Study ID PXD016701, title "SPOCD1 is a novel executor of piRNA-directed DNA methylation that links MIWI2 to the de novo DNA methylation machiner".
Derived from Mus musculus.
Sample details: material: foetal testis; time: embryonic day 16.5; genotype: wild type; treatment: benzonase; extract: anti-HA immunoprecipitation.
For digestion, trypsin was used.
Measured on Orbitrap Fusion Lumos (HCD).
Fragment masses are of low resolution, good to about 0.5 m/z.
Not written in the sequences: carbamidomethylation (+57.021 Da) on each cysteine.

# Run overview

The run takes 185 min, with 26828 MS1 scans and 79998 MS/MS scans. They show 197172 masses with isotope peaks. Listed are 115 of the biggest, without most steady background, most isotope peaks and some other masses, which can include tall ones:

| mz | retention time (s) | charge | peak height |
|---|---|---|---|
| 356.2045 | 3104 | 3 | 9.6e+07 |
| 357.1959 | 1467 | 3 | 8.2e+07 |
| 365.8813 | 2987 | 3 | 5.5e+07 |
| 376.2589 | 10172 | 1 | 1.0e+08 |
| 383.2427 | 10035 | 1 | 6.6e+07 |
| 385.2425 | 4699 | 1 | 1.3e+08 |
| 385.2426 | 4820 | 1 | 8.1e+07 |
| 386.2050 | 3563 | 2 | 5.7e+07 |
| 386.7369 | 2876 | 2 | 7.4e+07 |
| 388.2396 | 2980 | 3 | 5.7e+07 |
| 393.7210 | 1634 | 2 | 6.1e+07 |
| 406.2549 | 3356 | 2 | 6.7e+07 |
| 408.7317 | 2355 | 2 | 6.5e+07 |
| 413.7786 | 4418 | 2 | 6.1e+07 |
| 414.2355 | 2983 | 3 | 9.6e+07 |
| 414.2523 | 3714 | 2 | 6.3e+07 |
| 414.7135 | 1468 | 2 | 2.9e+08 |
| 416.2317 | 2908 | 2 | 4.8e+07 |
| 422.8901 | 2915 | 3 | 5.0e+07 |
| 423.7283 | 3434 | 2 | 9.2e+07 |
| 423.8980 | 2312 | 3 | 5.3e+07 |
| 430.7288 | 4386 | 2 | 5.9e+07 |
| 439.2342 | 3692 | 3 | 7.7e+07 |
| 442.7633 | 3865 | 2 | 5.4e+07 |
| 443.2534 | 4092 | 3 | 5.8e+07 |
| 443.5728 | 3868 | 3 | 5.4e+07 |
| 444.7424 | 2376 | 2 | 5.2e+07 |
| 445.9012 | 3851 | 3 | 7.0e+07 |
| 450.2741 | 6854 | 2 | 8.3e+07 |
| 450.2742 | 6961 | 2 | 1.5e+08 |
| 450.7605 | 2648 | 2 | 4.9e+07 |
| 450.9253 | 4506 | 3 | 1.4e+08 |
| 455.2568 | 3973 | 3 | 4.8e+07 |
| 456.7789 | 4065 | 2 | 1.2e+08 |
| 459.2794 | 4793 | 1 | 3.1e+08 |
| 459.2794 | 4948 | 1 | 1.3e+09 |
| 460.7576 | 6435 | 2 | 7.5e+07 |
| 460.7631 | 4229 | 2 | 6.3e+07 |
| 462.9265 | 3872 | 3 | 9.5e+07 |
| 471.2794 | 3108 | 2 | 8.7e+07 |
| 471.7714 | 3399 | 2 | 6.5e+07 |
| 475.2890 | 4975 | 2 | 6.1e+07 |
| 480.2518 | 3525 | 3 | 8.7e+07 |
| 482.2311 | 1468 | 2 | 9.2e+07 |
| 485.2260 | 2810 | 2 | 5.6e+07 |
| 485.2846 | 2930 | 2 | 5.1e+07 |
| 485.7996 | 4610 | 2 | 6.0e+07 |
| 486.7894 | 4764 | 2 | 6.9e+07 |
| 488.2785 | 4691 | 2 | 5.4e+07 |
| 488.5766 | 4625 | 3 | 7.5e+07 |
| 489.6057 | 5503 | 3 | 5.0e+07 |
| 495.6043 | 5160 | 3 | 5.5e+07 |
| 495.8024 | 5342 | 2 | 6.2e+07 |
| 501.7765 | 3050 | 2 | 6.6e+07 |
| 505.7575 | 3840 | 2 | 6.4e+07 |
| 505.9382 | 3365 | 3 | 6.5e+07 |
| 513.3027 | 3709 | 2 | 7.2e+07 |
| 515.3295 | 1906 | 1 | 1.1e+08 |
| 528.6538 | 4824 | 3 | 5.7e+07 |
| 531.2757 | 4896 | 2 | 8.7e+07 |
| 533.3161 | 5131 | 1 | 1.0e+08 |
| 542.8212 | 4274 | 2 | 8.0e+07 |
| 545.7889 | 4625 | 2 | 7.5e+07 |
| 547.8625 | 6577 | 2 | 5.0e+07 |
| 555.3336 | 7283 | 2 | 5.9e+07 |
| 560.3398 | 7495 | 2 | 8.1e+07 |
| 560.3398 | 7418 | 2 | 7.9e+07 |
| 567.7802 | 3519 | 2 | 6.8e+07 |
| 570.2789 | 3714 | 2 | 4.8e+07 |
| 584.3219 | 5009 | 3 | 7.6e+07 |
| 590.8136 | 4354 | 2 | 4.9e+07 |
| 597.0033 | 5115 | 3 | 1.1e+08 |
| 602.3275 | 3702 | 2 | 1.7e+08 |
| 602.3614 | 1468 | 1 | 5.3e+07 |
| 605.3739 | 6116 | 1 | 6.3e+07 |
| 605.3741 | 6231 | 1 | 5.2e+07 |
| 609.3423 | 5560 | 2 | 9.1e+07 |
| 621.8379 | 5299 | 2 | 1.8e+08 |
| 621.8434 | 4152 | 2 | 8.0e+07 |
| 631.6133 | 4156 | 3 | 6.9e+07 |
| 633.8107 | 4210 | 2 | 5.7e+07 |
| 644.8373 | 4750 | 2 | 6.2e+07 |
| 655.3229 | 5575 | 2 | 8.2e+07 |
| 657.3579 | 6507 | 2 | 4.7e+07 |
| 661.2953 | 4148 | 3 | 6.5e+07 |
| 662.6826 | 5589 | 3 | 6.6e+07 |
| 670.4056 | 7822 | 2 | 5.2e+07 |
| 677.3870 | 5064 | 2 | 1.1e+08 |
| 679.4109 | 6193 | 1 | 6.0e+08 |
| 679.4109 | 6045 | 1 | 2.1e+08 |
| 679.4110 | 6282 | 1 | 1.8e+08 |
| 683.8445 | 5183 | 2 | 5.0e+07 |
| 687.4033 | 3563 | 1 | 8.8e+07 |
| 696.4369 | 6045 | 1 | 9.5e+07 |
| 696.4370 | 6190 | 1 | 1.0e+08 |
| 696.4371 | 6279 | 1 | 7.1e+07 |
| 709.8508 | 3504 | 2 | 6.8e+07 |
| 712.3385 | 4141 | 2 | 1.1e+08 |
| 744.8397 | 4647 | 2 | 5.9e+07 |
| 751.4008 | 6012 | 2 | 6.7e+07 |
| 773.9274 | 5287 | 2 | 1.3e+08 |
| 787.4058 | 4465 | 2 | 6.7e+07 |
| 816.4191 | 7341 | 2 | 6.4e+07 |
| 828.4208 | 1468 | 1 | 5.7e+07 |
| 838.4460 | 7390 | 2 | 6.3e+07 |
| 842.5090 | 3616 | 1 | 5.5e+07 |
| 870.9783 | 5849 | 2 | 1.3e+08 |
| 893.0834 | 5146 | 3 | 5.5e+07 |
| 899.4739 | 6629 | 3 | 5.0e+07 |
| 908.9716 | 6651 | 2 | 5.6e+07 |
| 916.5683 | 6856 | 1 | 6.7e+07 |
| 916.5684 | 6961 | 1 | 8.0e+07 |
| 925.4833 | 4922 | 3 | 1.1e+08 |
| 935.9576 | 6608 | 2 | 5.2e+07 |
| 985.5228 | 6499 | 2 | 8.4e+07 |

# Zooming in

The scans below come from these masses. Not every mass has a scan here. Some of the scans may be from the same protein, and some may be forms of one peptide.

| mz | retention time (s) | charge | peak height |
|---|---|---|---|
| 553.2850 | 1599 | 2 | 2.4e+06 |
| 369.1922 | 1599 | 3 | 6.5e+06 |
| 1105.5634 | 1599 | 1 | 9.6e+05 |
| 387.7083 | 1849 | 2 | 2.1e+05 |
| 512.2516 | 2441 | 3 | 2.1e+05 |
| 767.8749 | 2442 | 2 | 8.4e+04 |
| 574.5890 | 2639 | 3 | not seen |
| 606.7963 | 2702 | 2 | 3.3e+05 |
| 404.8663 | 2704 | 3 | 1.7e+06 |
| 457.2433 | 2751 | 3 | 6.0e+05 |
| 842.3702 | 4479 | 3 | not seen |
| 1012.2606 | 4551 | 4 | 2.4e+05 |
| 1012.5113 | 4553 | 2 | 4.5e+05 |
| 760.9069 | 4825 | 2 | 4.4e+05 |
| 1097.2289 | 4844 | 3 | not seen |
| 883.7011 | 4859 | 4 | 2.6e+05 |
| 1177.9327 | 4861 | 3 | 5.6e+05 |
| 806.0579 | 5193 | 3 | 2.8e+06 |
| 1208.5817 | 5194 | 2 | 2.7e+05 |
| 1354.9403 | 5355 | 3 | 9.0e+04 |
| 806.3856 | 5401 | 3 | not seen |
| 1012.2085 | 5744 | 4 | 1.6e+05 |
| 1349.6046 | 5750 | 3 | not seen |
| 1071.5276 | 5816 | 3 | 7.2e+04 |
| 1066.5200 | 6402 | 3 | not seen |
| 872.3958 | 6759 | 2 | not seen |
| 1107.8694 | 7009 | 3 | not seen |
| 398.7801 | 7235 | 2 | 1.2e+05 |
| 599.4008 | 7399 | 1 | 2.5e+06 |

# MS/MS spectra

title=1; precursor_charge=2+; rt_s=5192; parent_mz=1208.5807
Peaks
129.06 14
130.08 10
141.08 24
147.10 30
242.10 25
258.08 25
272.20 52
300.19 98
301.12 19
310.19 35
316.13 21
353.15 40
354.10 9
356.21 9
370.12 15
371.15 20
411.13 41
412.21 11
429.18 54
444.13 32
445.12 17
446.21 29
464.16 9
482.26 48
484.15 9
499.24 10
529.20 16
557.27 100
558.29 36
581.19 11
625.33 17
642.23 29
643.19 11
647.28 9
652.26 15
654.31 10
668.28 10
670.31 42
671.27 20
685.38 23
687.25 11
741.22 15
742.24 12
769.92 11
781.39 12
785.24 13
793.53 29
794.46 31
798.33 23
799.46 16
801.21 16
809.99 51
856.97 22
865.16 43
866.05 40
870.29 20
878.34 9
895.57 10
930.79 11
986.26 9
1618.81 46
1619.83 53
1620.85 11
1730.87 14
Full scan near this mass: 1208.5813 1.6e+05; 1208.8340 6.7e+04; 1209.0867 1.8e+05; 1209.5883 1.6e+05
Suggested sequence: IWEQIQPDLHTNAECVATYK
Assignment confidence: confident
Protein: Aminoacyl tRNA synthase complex-interacting multifunctional protein 1 (Aimp1, P31230)
Fragment assignments: y1 147.10, y2 310.19, y3 411.13, y4 482.26, y5 581.19, y6 741.22, y7 870.29, y11^2 647.28, y14 1618.81, y14^2 809.99, y16^2 930.79, b2 300.19, b3 429.18, b4 557.27, b5 670.31, b6 798.33, b7 895.57, y1-18 129.06, y4-18 464.16, b5-18 652.26, b6-17 781.39, b7-17 878.34, a2 272.20, a4 529.20, y3+i 412.21, b4+i 558.29, b5+i 671.27, y14+i 1619.83

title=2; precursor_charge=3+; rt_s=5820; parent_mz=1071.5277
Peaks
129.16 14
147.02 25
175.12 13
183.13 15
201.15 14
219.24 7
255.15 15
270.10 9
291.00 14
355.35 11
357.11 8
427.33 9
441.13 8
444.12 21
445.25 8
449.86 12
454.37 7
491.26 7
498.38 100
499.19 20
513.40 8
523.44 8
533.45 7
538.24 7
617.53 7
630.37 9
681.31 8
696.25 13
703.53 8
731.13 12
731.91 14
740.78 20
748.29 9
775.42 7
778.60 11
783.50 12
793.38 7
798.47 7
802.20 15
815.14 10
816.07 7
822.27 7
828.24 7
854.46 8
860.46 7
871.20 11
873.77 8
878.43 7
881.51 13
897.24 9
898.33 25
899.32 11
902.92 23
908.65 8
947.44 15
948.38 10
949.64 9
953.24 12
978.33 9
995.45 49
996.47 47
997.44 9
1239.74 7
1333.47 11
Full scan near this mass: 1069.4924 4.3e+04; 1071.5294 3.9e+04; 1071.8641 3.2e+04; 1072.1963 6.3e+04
Suggested sequence: GVLSQAM(ox)VMCASSPEKVEILAPPNGSVPGDR
Assignment confidence: probable
Protein: Aminoacyl tRNA synthase complex-interacting multifunctional protein 1 (Aimp1, P31230)
Fragment assignments: y1 175.12, y4 444.12, y6 630.37, y9 898.33, y9^2 449.86, y10 995.45, y10^2 498.38, b3 270.10, b4 357.11, b8 802.20, y10-17 978.33, b6-18 538.24, y4+i 445.25, y9+i 899.32

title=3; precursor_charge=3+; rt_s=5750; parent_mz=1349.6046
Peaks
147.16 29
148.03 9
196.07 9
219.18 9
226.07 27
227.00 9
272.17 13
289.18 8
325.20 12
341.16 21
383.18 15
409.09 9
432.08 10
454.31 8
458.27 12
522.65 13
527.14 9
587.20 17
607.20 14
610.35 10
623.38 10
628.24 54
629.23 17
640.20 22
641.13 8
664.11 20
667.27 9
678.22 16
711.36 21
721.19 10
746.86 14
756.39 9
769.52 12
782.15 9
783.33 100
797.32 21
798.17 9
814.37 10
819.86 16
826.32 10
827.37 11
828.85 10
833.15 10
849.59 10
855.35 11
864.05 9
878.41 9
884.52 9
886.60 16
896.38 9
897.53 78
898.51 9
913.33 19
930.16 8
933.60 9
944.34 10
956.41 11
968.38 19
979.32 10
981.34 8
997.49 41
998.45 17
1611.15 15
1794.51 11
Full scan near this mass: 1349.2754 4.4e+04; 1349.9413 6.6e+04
Suggested sequence: ADPQDLADPQDRGDSQDMPSLPGTSDEPIPSGQ(deam)PVCPR
Assignment confidence: possible
Other possibilities: ADPQDLADPQ(deam)DRGDSQDMPSLPGTSDEPIPSGQPVCPR - unlikely; ADPQDLADPQDRGDSQ(deam)DMPSLPGTSDEPIPSGQPVCPR - unlikely
Protein: Germ cell nuclear acidic protein (Gcna, A0A1D9BZF0), if the peptide is right
Fragment assignments (first sequence): y2 272.17, y3 432.08, y5 628.24, y7 814.37, y16^2 849.59, y19^2 997.49, y30^2 1611.15, b5 527.14, b6 640.20, b7 711.36, b8 826.32, b16^2 855.35, b17^2 913.33, y5-18 610.35, y7-17 797.32, y9-17 981.34, y5+i 629.23, b6+i 641.13, y7-17+i 798.17

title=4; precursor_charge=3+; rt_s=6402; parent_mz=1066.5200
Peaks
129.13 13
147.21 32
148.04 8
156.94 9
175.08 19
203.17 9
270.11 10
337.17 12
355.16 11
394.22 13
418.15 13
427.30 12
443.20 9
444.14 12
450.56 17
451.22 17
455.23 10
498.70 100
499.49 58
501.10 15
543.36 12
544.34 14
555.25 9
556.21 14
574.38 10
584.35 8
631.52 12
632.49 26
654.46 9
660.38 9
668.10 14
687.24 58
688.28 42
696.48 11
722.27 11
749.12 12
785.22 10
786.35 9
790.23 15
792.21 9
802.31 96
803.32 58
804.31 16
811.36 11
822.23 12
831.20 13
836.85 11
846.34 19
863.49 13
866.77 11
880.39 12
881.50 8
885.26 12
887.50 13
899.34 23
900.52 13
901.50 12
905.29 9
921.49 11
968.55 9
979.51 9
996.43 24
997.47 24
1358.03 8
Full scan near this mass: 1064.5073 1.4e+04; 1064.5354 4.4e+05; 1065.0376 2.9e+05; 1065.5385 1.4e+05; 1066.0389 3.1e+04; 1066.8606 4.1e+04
Suggested sequence: GVLSQAMVMCASSPEKVEILAPPN(deam)GSVPGDR
Assignment confidence: possible
Protein: Aminoacyl tRNA synthase complex-interacting multifunctional protein 1 (Aimp1, P31230), if the peptide is right
Fragment assignments: y1 175.08, y4 444.14, y5 543.36, y8 802.31, y9 899.34, y10 996.43, y10^2 498.70, y26^3 905.29, b3 270.11, b6 556.21, a2 129.13, b2 or y1-18 156.94, y7 or b7 687.24, y8+i 803.32, y9+i 900.52

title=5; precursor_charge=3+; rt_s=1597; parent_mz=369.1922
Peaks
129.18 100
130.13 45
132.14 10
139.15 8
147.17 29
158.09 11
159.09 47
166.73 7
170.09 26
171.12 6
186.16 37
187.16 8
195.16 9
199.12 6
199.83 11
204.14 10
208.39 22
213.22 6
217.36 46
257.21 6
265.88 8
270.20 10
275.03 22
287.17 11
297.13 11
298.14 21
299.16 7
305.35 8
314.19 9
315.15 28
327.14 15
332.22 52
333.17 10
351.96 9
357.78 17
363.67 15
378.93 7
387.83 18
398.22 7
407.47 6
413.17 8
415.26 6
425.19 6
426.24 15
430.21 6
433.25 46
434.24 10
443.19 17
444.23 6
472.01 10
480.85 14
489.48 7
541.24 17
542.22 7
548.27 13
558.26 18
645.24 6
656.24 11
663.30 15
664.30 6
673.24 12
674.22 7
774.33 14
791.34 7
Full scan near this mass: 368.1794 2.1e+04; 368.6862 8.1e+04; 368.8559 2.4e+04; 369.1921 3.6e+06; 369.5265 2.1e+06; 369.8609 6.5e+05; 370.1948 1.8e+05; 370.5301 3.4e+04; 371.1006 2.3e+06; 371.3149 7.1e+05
Suggested sequence: KWQDDTGKK
Assignment confidence: confident
Protein: Large ribosomal subunit protein uL3 (Rpl3, P27659)
Fragment assignments: y1 147.17, y3 332.22, y3^2 166.73, y4 433.25, y4^2 217.36, y5 548.27, y6 663.30, y7 791.34, y8^2 489.48, b2 315.15, b2^2 158.09, b3 443.19, b4 558.26, b5 673.24, b6 774.33, b6^2 387.83, y2-18 257.21, y3-18 314.19, b2-18 297.13, b2-17 298.14, b3-18 425.19, a2 287.17, immonium W 159.09, y4+i 434.24, b3+i 444.23, y6+i 664.30

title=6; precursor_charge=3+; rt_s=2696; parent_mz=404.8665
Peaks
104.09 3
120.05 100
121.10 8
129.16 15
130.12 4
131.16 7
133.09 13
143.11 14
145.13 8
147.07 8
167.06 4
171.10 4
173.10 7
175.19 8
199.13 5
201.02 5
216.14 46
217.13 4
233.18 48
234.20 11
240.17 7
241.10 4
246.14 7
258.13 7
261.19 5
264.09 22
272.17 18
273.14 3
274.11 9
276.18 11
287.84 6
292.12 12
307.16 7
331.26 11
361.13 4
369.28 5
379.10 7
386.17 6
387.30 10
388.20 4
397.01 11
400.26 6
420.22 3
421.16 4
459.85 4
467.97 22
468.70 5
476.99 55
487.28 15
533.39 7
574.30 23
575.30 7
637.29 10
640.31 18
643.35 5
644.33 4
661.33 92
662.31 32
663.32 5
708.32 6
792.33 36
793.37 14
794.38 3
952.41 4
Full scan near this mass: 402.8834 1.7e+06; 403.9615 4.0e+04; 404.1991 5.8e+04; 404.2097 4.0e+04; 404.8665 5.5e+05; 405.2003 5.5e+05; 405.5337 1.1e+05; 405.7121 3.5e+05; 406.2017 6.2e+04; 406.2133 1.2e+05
Suggested sequence: FICMSSSKPR
Assignment confidence: confident
Protein: Germ cell nuclear acidic protein (Gcna, A0A1D9BZF0)
Fragment assignments: y1 175.19, y2 272.17, y3 400.26, y4 487.28, y5 574.30, y5^2 287.84, y6 661.33, y6^2 331.26, y7 792.33, y7^2 397.01, y8 952.41, y8^2 476.99, y9^2 533.39, b2 261.19, b3 421.16, y6-18 643.35, a2 233.18, immonium M 104.09, immonium F 120.05, y5+i 575.30, y6+i 662.31, y7+i 793.37

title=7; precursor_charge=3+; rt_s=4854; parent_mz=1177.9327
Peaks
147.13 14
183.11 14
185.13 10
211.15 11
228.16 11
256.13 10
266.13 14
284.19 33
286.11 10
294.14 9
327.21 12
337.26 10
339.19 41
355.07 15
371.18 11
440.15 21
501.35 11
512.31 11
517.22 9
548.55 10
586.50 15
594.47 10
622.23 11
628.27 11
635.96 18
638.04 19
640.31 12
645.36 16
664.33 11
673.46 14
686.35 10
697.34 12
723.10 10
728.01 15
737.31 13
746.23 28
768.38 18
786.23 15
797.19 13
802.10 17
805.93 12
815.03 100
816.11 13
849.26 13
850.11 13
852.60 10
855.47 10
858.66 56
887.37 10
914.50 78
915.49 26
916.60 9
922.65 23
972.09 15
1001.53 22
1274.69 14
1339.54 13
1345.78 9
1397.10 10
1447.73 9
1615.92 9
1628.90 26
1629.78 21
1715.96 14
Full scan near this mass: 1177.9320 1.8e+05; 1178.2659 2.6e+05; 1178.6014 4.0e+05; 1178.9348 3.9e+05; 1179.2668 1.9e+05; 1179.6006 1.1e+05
Suggested sequence: LSTPLQTNCTASESVVQSPSVATTASPATKEQIK
Assignment confidence: confident
Protein: Aminoacyl tRNA synthase complex-interacting multifunctional protein 1 (Aimp1, P31230)
Fragment assignments: y1 147.13, y4 517.22, y5 645.36, y8 914.50, y9 1001.53, y9^2 501.35, y12 1274.69, y13 1345.78, y13^2 673.46, y14^2 723.10, y16 1628.90, y16^2 815.03, y17 1715.96, y17^2 858.66, y18^2 922.65, y19^2 972.09, y26^2 1339.54, y31^2 1615.92, b5 512.31, b6 640.31, b8 855.47, b2-18 183.11, b3-18 284.19, y12^2 or b12^2 638.04, y8+i 915.49, y16+i 1629.78

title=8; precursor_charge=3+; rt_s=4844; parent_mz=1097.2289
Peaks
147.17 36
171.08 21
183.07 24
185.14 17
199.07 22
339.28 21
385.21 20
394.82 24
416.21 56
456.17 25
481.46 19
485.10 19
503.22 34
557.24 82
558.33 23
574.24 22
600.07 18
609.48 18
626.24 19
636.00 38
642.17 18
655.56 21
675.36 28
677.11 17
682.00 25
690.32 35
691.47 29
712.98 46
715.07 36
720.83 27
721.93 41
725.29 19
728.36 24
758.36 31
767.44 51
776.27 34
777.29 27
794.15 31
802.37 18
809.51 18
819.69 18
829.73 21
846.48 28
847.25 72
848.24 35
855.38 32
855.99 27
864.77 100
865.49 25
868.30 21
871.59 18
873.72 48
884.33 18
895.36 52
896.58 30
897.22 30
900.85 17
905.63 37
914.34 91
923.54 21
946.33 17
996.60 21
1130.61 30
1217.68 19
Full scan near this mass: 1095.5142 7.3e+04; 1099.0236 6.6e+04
Suggested sequence: VRLSTPLQTNCTASESVVQSPSVATTASPATK with an M+1 precursor
Assignment confidence: confident
Protein: Aminoacyl tRNA synthase complex-interacting multifunctional protein 1 (Aimp1, P31230)
Fragment assignments: y1 147.17, y4 416.21, y5 503.22, y6 574.24, y7 675.36, y8 776.27, y9 847.25, y10 946.33, y12 1130.61, y13 1217.68, y13^2 609.48, b3^2 185.14, b4 456.17, b5 557.24, b7 767.44, b8 895.36, b9 996.60, b11^2 636.00, b13^2 721.93, b16^2 873.72, y18-18^2 871.59, b5+i 558.33, y9+i 848.24

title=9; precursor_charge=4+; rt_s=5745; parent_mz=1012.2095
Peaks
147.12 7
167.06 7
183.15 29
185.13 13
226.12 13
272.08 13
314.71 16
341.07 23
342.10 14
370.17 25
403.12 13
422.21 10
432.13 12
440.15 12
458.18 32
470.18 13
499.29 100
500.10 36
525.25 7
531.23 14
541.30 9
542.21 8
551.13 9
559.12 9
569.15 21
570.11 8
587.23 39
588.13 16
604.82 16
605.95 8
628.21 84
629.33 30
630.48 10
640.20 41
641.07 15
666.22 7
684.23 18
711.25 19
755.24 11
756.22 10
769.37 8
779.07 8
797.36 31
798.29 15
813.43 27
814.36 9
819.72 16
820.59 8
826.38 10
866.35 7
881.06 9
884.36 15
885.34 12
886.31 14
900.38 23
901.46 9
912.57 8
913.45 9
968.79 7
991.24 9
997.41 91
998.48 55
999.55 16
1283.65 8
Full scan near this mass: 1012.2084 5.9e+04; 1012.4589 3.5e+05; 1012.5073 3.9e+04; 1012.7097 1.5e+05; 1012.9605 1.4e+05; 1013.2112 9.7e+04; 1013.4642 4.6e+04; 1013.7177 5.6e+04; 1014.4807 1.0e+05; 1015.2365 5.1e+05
Suggested sequence: ADPQDLADPQDRGDSQDMPSLPGTSDEPIPSGQPVCPR
Assignment confidence: probable
Protein: Germ cell nuclear acidic protein (Gcna, A0A1D9BZF0)
Fragment assignments: y2 272.08, y3 432.13, y4 531.23, y5 628.21, y5^2 314.71, y7 813.43, y8 900.38, y9 997.41, y9^2 499.29, b6 640.20, b7 711.25, b8 826.38, y5+i 629.33, b6+i 641.07, y7+i 814.36, y8+i 901.46, y9+i 998.48

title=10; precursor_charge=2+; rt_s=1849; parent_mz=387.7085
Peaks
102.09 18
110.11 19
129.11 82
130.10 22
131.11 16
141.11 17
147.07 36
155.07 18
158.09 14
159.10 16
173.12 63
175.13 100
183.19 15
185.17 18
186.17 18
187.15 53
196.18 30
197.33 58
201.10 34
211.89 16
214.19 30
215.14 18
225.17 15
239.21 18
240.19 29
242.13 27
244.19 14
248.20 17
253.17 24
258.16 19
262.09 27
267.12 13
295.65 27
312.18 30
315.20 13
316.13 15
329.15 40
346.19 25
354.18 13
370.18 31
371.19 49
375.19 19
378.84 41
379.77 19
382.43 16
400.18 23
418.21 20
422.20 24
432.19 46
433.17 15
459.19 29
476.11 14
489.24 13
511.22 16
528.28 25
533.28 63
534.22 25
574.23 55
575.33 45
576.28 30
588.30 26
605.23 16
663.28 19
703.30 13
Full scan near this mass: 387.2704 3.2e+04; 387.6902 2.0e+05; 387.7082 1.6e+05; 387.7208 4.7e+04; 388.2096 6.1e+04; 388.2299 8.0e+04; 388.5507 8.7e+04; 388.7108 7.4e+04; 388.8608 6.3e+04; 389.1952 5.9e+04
Suggested sequence: QLTGAER
Assignment confidence: probable
Protein: Carboxyl-terminal PDZ ligand of neuronal nitric oxide synthase protein (Nos1ap, Q9D3A8)
Fragment assignments: y1 175.13, y3 375.19, y4 432.19, y5 533.28, b2 242.13, b4 400.18, y1-17 158.09, b2-17 225.17, a2 214.19, a3 315.20, prec-18^2 378.84, y4+i 433.17, y5+i 534.22

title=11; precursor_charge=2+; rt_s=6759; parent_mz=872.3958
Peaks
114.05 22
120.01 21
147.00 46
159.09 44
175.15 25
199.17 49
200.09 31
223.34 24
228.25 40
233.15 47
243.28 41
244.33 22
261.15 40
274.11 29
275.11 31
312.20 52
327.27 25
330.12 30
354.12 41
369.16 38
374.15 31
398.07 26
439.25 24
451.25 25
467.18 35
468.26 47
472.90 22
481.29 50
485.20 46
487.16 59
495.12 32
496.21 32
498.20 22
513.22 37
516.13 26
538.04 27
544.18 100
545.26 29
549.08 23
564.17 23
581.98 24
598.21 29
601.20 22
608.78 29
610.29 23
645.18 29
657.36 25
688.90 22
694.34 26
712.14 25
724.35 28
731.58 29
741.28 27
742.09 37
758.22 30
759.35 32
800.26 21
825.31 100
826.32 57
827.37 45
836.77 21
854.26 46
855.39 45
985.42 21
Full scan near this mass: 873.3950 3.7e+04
Suggested sequence: (ac)-AESWQDCPALGPGWK
Assignment confidence: confident
Protein: Methyl-CpG-binding domain protein 1 (Mbd1, Q9Z2E2)
Fragment assignments: y1 147.00, y4 487.16, y5 544.18, y6 657.36, y8 825.31, y9 985.42, b1 114.05, b3 330.12, b4 516.13, b6 759.35, b4-18 498.20, b6-18 741.28, immonium W 159.09, y5+i 545.26, y8+i 826.32

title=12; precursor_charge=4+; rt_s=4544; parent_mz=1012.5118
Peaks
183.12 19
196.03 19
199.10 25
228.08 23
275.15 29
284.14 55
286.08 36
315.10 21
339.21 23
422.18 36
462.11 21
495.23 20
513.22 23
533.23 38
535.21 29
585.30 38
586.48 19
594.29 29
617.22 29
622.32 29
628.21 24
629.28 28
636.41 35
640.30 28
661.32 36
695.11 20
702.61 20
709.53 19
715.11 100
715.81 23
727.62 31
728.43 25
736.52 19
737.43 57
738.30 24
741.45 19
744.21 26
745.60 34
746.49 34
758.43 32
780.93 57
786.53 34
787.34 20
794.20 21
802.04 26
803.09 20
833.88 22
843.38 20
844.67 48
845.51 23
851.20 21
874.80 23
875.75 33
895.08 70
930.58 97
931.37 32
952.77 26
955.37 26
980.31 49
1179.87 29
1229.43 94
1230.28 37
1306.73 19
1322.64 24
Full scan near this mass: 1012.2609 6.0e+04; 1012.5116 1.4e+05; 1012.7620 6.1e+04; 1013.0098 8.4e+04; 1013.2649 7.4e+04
Suggested sequence: LSTPLQTNCTASESVVQSPSVATTASPATKEQIKAGEEK with an M+1 precursor
Assignment confidence: probable
Protein: Aminoacyl tRNA synthase complex-interacting multifunctional protein 1 (Aimp1, P31230)
Fragment assignments: y4 462.11, y5 533.23, y6 661.32, y14^2 758.43, y15^2 794.20, y16^2 844.67, y17^2 895.08, y18^2 930.58, y19^2 980.31, y22^3 744.21, y23^2 1179.87, y24^2 1229.43, y26^2 1322.64, b6 640.30, b7 741.45, b2-18 183.12, b3-18 284.14, b6-18 622.32, y13^2 or y21^3 715.11

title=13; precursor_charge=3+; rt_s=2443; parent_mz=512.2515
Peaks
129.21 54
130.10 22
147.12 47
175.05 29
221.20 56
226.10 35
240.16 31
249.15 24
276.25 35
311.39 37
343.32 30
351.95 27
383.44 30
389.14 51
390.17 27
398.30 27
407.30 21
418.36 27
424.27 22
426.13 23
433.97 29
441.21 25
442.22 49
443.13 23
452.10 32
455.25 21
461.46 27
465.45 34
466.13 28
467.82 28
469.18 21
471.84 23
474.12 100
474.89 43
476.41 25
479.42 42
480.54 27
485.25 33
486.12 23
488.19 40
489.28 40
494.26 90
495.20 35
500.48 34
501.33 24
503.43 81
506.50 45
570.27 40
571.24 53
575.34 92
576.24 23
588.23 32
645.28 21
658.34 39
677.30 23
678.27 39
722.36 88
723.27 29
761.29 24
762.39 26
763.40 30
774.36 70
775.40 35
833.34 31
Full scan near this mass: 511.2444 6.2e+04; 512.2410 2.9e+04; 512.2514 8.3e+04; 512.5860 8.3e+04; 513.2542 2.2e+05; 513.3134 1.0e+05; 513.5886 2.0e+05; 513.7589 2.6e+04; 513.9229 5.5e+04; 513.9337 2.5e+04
Suggested sequence: QKSDEPQM(ox)SVLEK
Assignment confidence: confident
Protein: Germ cell nuclear acidic protein (Gcna, A0A1D9BZF0)
Fragment assignments: y1 147.12, y2 276.25, y3 389.14, y4 488.19, y5 575.34, y6 722.36, y7^2 426.13, y8^2 474.12, b5 588.23, b6^2 343.32, b7^2 407.30, b4-18 441.21, b7-18^2 398.30, b8-18^2 471.84, b2^2 or y1-18 129.21, prec-18^3 506.50, y5+i 576.24, y6+i 723.27

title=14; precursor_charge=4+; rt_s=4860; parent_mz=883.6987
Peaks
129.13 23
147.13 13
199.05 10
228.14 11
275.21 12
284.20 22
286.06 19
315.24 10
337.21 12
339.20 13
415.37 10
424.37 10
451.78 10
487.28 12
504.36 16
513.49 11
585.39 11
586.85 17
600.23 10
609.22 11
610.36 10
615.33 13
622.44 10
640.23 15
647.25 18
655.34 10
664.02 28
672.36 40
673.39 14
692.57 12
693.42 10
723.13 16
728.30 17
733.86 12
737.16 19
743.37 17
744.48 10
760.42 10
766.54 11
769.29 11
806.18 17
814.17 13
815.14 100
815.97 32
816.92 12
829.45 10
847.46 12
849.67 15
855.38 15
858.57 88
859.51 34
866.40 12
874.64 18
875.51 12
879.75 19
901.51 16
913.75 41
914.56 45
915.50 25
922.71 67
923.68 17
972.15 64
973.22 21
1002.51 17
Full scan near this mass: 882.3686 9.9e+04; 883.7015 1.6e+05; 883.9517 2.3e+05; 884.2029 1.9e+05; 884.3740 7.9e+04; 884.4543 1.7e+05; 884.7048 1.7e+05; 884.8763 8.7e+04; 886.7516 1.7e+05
The same neutral mass as scan 7, at another charge and at about the same time. Recurring here: scan 7's b6, b8, y1, y8, y16^2, y17^2, y18^2 and y19^2.
Suggested sequence: LSTPLQTNCTASESVVQSPSVATTASPATKEQIK
Assignment confidence: probable
Protein: Aminoacyl tRNA synthase complex-interacting multifunctional protein 1 (Aimp1, P31230)
Fragment assignments: y1 147.13, y8 914.56, y15^2 766.54, y16^2 815.14, y17^2 858.57, y18^2 922.71, y19^2 972.15, b6 640.23, b8 855.38, y1-18 129.13, b3-18 284.20, b6-18 622.44, y8+i 915.50

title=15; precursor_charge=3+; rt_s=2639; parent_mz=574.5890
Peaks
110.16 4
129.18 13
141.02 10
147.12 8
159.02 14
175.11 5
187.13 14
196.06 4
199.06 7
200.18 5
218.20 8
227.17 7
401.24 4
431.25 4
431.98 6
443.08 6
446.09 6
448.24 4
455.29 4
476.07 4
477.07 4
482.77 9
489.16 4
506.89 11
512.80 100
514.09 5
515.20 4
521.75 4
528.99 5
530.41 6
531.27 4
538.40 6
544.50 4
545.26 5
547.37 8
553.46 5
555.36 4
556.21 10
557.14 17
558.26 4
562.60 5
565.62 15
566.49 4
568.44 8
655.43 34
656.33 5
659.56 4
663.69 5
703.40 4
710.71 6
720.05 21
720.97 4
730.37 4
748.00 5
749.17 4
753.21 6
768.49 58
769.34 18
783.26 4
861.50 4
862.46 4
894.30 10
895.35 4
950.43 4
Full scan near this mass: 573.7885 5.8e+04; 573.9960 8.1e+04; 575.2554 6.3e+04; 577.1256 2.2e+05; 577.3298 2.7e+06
Suggested sequence: GEPESEAKGEMETEAK
Assignment confidence: confident
Protein: Germ cell nuclear acidic protein (Gcna, A0A1D9BZF0)
Fragment assignments: y1 147.12, y2 218.20, y4 448.24, y8 894.30, y10^2 547.37, y12^2 655.43, y13^2 720.05, y14^2 768.49, y14^3 512.80, b2 187.13, y1-18 129.18, a2 159.02, y8+i 895.35

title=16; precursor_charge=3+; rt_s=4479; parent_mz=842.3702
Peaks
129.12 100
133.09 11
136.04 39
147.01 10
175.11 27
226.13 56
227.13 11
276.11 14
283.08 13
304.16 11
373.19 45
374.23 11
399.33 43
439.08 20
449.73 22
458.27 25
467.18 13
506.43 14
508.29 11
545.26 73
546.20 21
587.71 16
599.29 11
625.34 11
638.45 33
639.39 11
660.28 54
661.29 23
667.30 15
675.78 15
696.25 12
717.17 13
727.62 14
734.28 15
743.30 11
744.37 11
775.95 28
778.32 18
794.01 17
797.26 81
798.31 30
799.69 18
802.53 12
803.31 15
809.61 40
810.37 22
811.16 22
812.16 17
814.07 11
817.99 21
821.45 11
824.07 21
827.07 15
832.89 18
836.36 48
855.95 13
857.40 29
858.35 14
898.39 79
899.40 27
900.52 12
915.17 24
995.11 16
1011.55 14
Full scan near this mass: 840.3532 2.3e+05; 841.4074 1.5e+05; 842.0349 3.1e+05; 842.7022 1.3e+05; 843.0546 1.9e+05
Suggested sequence: PKFYCDYCDTYLTHDSPSVR with an M+1 precursor
Assignment confidence: probable
Protein: U1 small nuclear ribonucleoprotein C (Snrpc, Q62241)
Fragment assignments: y1 175.11, y4 458.27, y5 545.26, y6 660.28, y7 797.26, y7^2 399.33, y8 898.39, y8^2 449.73, y9 1011.55, y9^2 506.43, y10^2 587.71, y11^2 638.45, y13^2 775.95, y14^2 857.40, y15^2 915.17, y16^2 995.11, y19^3 809.61, b2 226.13, b3 373.19, b5 696.25, b9^2 625.34, b10^2 675.78, b12^2 814.07, a4 508.29, prec-18^3 836.36, immonium Y 136.04, b3+i 374.23, y5+i 546.20, y6+i 661.29, y7+i 798.31, y8+i 899.40

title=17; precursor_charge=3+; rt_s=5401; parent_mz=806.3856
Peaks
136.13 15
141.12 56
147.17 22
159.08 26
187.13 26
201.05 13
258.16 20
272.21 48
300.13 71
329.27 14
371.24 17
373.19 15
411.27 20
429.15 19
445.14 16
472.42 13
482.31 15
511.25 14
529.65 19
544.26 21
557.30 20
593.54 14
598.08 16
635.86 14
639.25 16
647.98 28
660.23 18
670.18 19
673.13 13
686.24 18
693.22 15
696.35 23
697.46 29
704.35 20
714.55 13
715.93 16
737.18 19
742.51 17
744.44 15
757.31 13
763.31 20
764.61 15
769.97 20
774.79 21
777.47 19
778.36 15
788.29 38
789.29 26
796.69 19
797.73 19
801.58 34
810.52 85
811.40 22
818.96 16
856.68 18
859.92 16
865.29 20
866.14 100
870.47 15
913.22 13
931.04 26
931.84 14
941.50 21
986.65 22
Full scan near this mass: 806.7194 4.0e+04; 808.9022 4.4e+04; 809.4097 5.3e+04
Compared with scan 1, this peptide measures about 0.99 Da heavier. Shared peaks include that scan's b2, b4, y1, y3, y4, y7 and y16^2.
Suggested sequence: IWEQIQPDLHTN(deam)AECVATYK
Assignment confidence: probable
Protein: Aminoacyl tRNA synthase complex-interacting multifunctional protein 1 (Aimp1, P31230)
Fragment assignments: y1 147.17, y3 411.27, y4 482.31, y6^2 371.24, y7 870.47, y8 941.50, y11^2 647.98, y12^2 704.35, y14^2 810.52, y16^2 931.04, b2 300.13, b4 557.30, y14-18^2 801.58, a2 272.21, immonium Y 136.13, immonium W 159.08

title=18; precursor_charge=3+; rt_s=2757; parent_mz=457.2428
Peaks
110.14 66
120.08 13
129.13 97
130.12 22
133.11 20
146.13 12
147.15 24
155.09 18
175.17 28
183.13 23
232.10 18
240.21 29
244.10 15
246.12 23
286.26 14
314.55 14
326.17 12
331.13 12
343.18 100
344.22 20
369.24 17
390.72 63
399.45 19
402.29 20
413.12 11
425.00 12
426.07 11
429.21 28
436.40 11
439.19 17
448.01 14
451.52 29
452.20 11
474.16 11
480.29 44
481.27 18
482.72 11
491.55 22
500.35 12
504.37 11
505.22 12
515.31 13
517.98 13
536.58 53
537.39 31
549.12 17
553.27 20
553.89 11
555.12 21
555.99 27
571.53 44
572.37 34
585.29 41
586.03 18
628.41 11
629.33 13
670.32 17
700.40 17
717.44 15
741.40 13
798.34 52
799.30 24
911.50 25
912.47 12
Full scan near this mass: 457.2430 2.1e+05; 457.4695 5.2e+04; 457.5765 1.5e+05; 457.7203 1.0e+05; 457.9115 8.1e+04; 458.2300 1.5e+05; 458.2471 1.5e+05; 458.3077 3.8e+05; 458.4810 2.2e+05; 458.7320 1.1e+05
Suggested sequence: KVACIGAW(kyn)HPAR
Assignment confidence: probable
Protein: Large ribosomal subunit protein uL3 (Rpl3, P27659) (or a close relative)
Fragment assignments: y1 175.17, y2 246.12, y3 343.18, y4 480.29, y5 670.32, y6 741.40, y7 798.34, y8 911.50, y9^2 536.58, y10^2 571.53, b6 629.33, b7 700.40, y3-17 326.17, prec-18^3 451.52, immonium H 110.14, y4+i 481.27, y7+i 799.30, y8+i 912.47

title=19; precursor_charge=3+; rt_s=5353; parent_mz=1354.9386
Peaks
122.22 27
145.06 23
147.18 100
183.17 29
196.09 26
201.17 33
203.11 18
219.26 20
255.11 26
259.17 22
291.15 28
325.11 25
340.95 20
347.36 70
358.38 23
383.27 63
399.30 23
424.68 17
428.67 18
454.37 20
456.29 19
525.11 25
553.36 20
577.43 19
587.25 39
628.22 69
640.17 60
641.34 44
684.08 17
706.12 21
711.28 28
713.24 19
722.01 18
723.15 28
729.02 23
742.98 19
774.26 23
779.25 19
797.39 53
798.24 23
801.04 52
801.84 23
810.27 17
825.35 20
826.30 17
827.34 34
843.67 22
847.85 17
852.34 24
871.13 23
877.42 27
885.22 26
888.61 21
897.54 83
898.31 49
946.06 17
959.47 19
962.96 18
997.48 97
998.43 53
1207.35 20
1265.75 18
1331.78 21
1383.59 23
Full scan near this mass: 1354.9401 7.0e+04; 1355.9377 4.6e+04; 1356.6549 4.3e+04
Suggested sequence: ADPQDLADPQDRGDSQDM(ox)PSLPGTSDEPIPSGQPVCPR with an M+1 precursor
Assignment confidence: possible
Protein: Germ cell nuclear acidic protein (Gcna, A0A1D9BZF0), if the peptide is right
Fragment assignments: y5 628.22, y11 1207.35, y17^2 897.54, b6 640.17, b7 711.28, y2-17 255.11, y9 or y19^2 997.48

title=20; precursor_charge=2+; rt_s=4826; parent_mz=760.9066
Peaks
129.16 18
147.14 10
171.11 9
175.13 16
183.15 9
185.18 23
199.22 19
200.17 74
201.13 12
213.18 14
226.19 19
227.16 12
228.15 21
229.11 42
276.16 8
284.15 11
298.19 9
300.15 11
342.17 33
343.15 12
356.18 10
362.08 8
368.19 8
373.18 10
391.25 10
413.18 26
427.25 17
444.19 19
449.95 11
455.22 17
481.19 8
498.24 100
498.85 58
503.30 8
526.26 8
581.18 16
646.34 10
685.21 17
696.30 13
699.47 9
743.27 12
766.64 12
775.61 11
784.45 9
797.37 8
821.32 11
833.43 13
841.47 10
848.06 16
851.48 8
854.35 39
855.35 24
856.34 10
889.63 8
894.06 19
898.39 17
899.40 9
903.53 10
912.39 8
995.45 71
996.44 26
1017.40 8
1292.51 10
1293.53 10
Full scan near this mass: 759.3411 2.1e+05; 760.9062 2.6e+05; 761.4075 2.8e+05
Compared with scan 2, the neutral mass is about 1691.76 Da lighter. Shared peaks include that scan's y1, y4, y9, y9^2, y10 and y10^2.
Suggested sequence: VEILAPPNGSVPGDR
Assignment confidence: confident
Protein: Aminoacyl tRNA synthase complex-interacting multifunctional protein 1 (Aimp1, P31230)
Fragment assignments: y1 175.13, y4 444.19, y9 898.39, y9^2 449.95, y10 995.45, y10^2 498.24, b2 229.11, b3 342.17, b4 455.22, a4 427.25, y9+i 899.40, y10+i 996.44

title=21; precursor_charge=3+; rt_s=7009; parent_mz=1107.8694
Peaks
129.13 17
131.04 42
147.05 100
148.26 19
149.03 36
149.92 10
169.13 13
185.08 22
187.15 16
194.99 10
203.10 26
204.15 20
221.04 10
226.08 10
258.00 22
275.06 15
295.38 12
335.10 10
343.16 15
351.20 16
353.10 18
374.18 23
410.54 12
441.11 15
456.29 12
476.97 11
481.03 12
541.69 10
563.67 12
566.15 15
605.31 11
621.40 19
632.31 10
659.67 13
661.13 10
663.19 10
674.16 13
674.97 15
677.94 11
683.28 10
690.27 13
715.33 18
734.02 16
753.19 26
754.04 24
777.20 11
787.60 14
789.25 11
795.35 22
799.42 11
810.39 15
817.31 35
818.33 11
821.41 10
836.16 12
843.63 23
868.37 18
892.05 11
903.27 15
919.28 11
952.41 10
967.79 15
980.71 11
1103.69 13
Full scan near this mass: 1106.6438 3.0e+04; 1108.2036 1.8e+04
Suggested sequence: not identified

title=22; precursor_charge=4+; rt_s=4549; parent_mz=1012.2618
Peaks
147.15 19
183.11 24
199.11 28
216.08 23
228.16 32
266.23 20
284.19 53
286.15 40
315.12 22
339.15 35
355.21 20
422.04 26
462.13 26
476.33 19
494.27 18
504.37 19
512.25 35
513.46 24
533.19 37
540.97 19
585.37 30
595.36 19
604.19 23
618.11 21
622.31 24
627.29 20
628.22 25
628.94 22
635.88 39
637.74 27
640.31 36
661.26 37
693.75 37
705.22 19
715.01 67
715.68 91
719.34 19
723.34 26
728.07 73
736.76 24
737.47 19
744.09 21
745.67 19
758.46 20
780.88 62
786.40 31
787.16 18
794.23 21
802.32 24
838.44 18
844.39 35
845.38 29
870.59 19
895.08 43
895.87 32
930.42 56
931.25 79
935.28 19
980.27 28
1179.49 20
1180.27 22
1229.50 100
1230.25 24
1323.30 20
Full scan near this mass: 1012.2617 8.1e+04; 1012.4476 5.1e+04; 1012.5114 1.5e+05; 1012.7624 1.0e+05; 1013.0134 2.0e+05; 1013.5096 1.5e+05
Against scan 7, the neutral mass is about 514.24 Da heavier. Recurring here: that scan's b5, b6 and y1. Shifted by that mass, divided by the ion's charge: scan 7's y9^2 to 758.46 (y14^2 here), y13^2 to 930.42 (y18^2 here), y14^2 to 980.27 (y19^2 here), y18^2 to 1179.49 (y23^2 here), y19^2 to 1229.50 (y24^2 here).
Suggested sequence: LSTPLQTNCTASESVVQSPSVATTASPATKEQIKAGEEK
Assignment confidence: probable
Protein: Aminoacyl tRNA synthase complex-interacting multifunctional protein 1 (Aimp1, P31230)
Fragment assignments: y1 147.15, y4 462.13, y5 533.19, y6 661.26, y14^2 758.46, y16^2 844.39, y17^2 895.08, y18^2 930.42, y19^2 980.27, y22^3 744.09, y23^2 1179.49, y24^2 1229.50, b5 512.25, b6 640.31, b23^2 1180.27, b2-18 183.11, b3-18 284.19, b5-18 494.27, b6-18 622.31, b7-18 723.34, b8-17 838.44, y13^2 or y21^3 715.01

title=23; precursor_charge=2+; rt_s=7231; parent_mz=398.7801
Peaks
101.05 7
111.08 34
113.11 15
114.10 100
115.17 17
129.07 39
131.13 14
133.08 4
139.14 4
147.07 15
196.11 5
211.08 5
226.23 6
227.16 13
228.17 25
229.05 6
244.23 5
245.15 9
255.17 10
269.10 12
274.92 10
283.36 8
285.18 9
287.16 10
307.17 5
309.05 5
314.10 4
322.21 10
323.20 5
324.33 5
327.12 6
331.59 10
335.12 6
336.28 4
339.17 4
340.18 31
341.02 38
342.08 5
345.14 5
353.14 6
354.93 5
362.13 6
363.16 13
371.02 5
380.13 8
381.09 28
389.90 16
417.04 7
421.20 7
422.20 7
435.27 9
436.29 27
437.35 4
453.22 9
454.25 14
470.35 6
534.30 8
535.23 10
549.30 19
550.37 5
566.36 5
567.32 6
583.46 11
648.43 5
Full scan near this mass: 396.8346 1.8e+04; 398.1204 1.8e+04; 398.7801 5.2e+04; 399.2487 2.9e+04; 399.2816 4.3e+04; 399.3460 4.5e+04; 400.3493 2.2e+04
Suggested sequence: none found

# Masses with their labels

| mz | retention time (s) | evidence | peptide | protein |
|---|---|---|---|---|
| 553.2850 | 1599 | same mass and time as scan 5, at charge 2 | KWQDDTGKK | Rpl3 |
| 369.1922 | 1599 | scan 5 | KWQDDTGKK | Rpl3 |
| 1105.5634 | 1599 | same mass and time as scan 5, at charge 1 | KWQDDTGKK | Rpl3 |
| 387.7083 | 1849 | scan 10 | QLTGAER | Nos1ap |
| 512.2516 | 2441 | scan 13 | QKSDEPQM(ox)SVLEK | Gcna |
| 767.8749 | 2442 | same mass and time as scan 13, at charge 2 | QKSDEPQM(ox)SVLEK | Gcna |
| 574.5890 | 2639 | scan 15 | GEPESEAKGEMETEAK | Gcna |
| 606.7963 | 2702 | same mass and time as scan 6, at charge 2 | FICMSSSKPR | Gcna |
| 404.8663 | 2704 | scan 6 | FICMSSSKPR | Gcna |
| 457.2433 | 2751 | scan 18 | KVACIGAW(kyn)HPAR | Rpl3 (or a close relative) |
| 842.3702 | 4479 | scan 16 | PKFYCDYCDTYLTHDSPSVR with an M+1 precursor | Snrpc |
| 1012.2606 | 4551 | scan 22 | LSTPLQTNCTASESVVQSPSVATTASPATKEQIKAGEEK | Aimp1 |
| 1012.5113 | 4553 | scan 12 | LSTPLQTNCTASESVVQSPSVATTASPATKEQIKAGEEK with an M+1 precursor | Aimp1 |
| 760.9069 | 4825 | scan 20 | VEILAPPNGSVPGDR | Aimp1 |
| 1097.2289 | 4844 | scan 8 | VRLSTPLQTNCTASESVVQSPSVATTASPATK with an M+1 precursor | Aimp1 |
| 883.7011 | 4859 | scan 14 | LSTPLQTNCTASESVVQSPSVATTASPATKEQIK | Aimp1 |
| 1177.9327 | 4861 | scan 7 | LSTPLQTNCTASESVVQSPSVATTASPATKEQIK | Aimp1 |
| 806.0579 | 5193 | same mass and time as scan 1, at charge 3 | IWEQIQPDLHTNAECVATYK | Aimp1 |
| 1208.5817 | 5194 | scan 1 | IWEQIQPDLHTNAECVATYK | Aimp1 |
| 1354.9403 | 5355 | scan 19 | ADPQDLADPQDRGDSQDM(ox)PSLPGTSDEPIPSGQPVCPR with an M+1 precursor (only a guess) | Gcna, if the peptide is right |
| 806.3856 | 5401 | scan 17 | IWEQIQPDLHTN(deam)AECVATYK | Aimp1 |
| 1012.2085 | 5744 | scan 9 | ADPQDLADPQDRGDSQDMPSLPGTSDEPIPSGQPVCPR | Gcna |
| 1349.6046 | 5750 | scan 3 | ADPQDLADPQDRGDSQDMPSLPGTSDEPIPSGQ(deam)PVCPR (only a guess) | Gcna, if the peptide is right |
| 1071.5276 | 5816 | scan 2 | GVLSQAM(ox)VMCASSPEKVEILAPPNGSVPGDR | Aimp1 |
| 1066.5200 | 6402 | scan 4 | GVLSQAMVMCASSPEKVEILAPPN(deam)GSVPGDR (only a guess) | Aimp1, if the peptide is right |
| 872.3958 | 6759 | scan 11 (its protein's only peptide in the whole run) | (ac)-AESWQDCPALGPGWK | Mbd1 (rests on one peptide) |
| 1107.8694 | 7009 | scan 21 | no label | - |
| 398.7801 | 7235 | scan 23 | no label | - |
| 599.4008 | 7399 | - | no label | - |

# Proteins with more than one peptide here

- Scans 1, 2, 7, 8, 12, 14, 17, 20 and 22: 6 peptides of Aminoacyl tRNA synthase complex-interacting multifunctional protein 1 (Aimp1, P31230). These scans cover residues 80-120, 218-248 and 268-287 of its 310 residues. Scan 4 may belong here too.
- Scans 5 and 18: 2 peptides of Large ribosomal subunit protein uL3 (Rpl3, P27659). These scans cover residues 136-144 and 250-261 of its 403 residues. 1 of the peptides could also come from a close relative.
- Scans 6, 9, 13 and 15: 4 peptides of Germ cell nuclear acidic protein (Gcna, A0A1D9BZF0). These scans cover residues 126-138, 255-270, 402-411 and 435-472 of its 507 residues. Scans 3 and 19 may belong here too.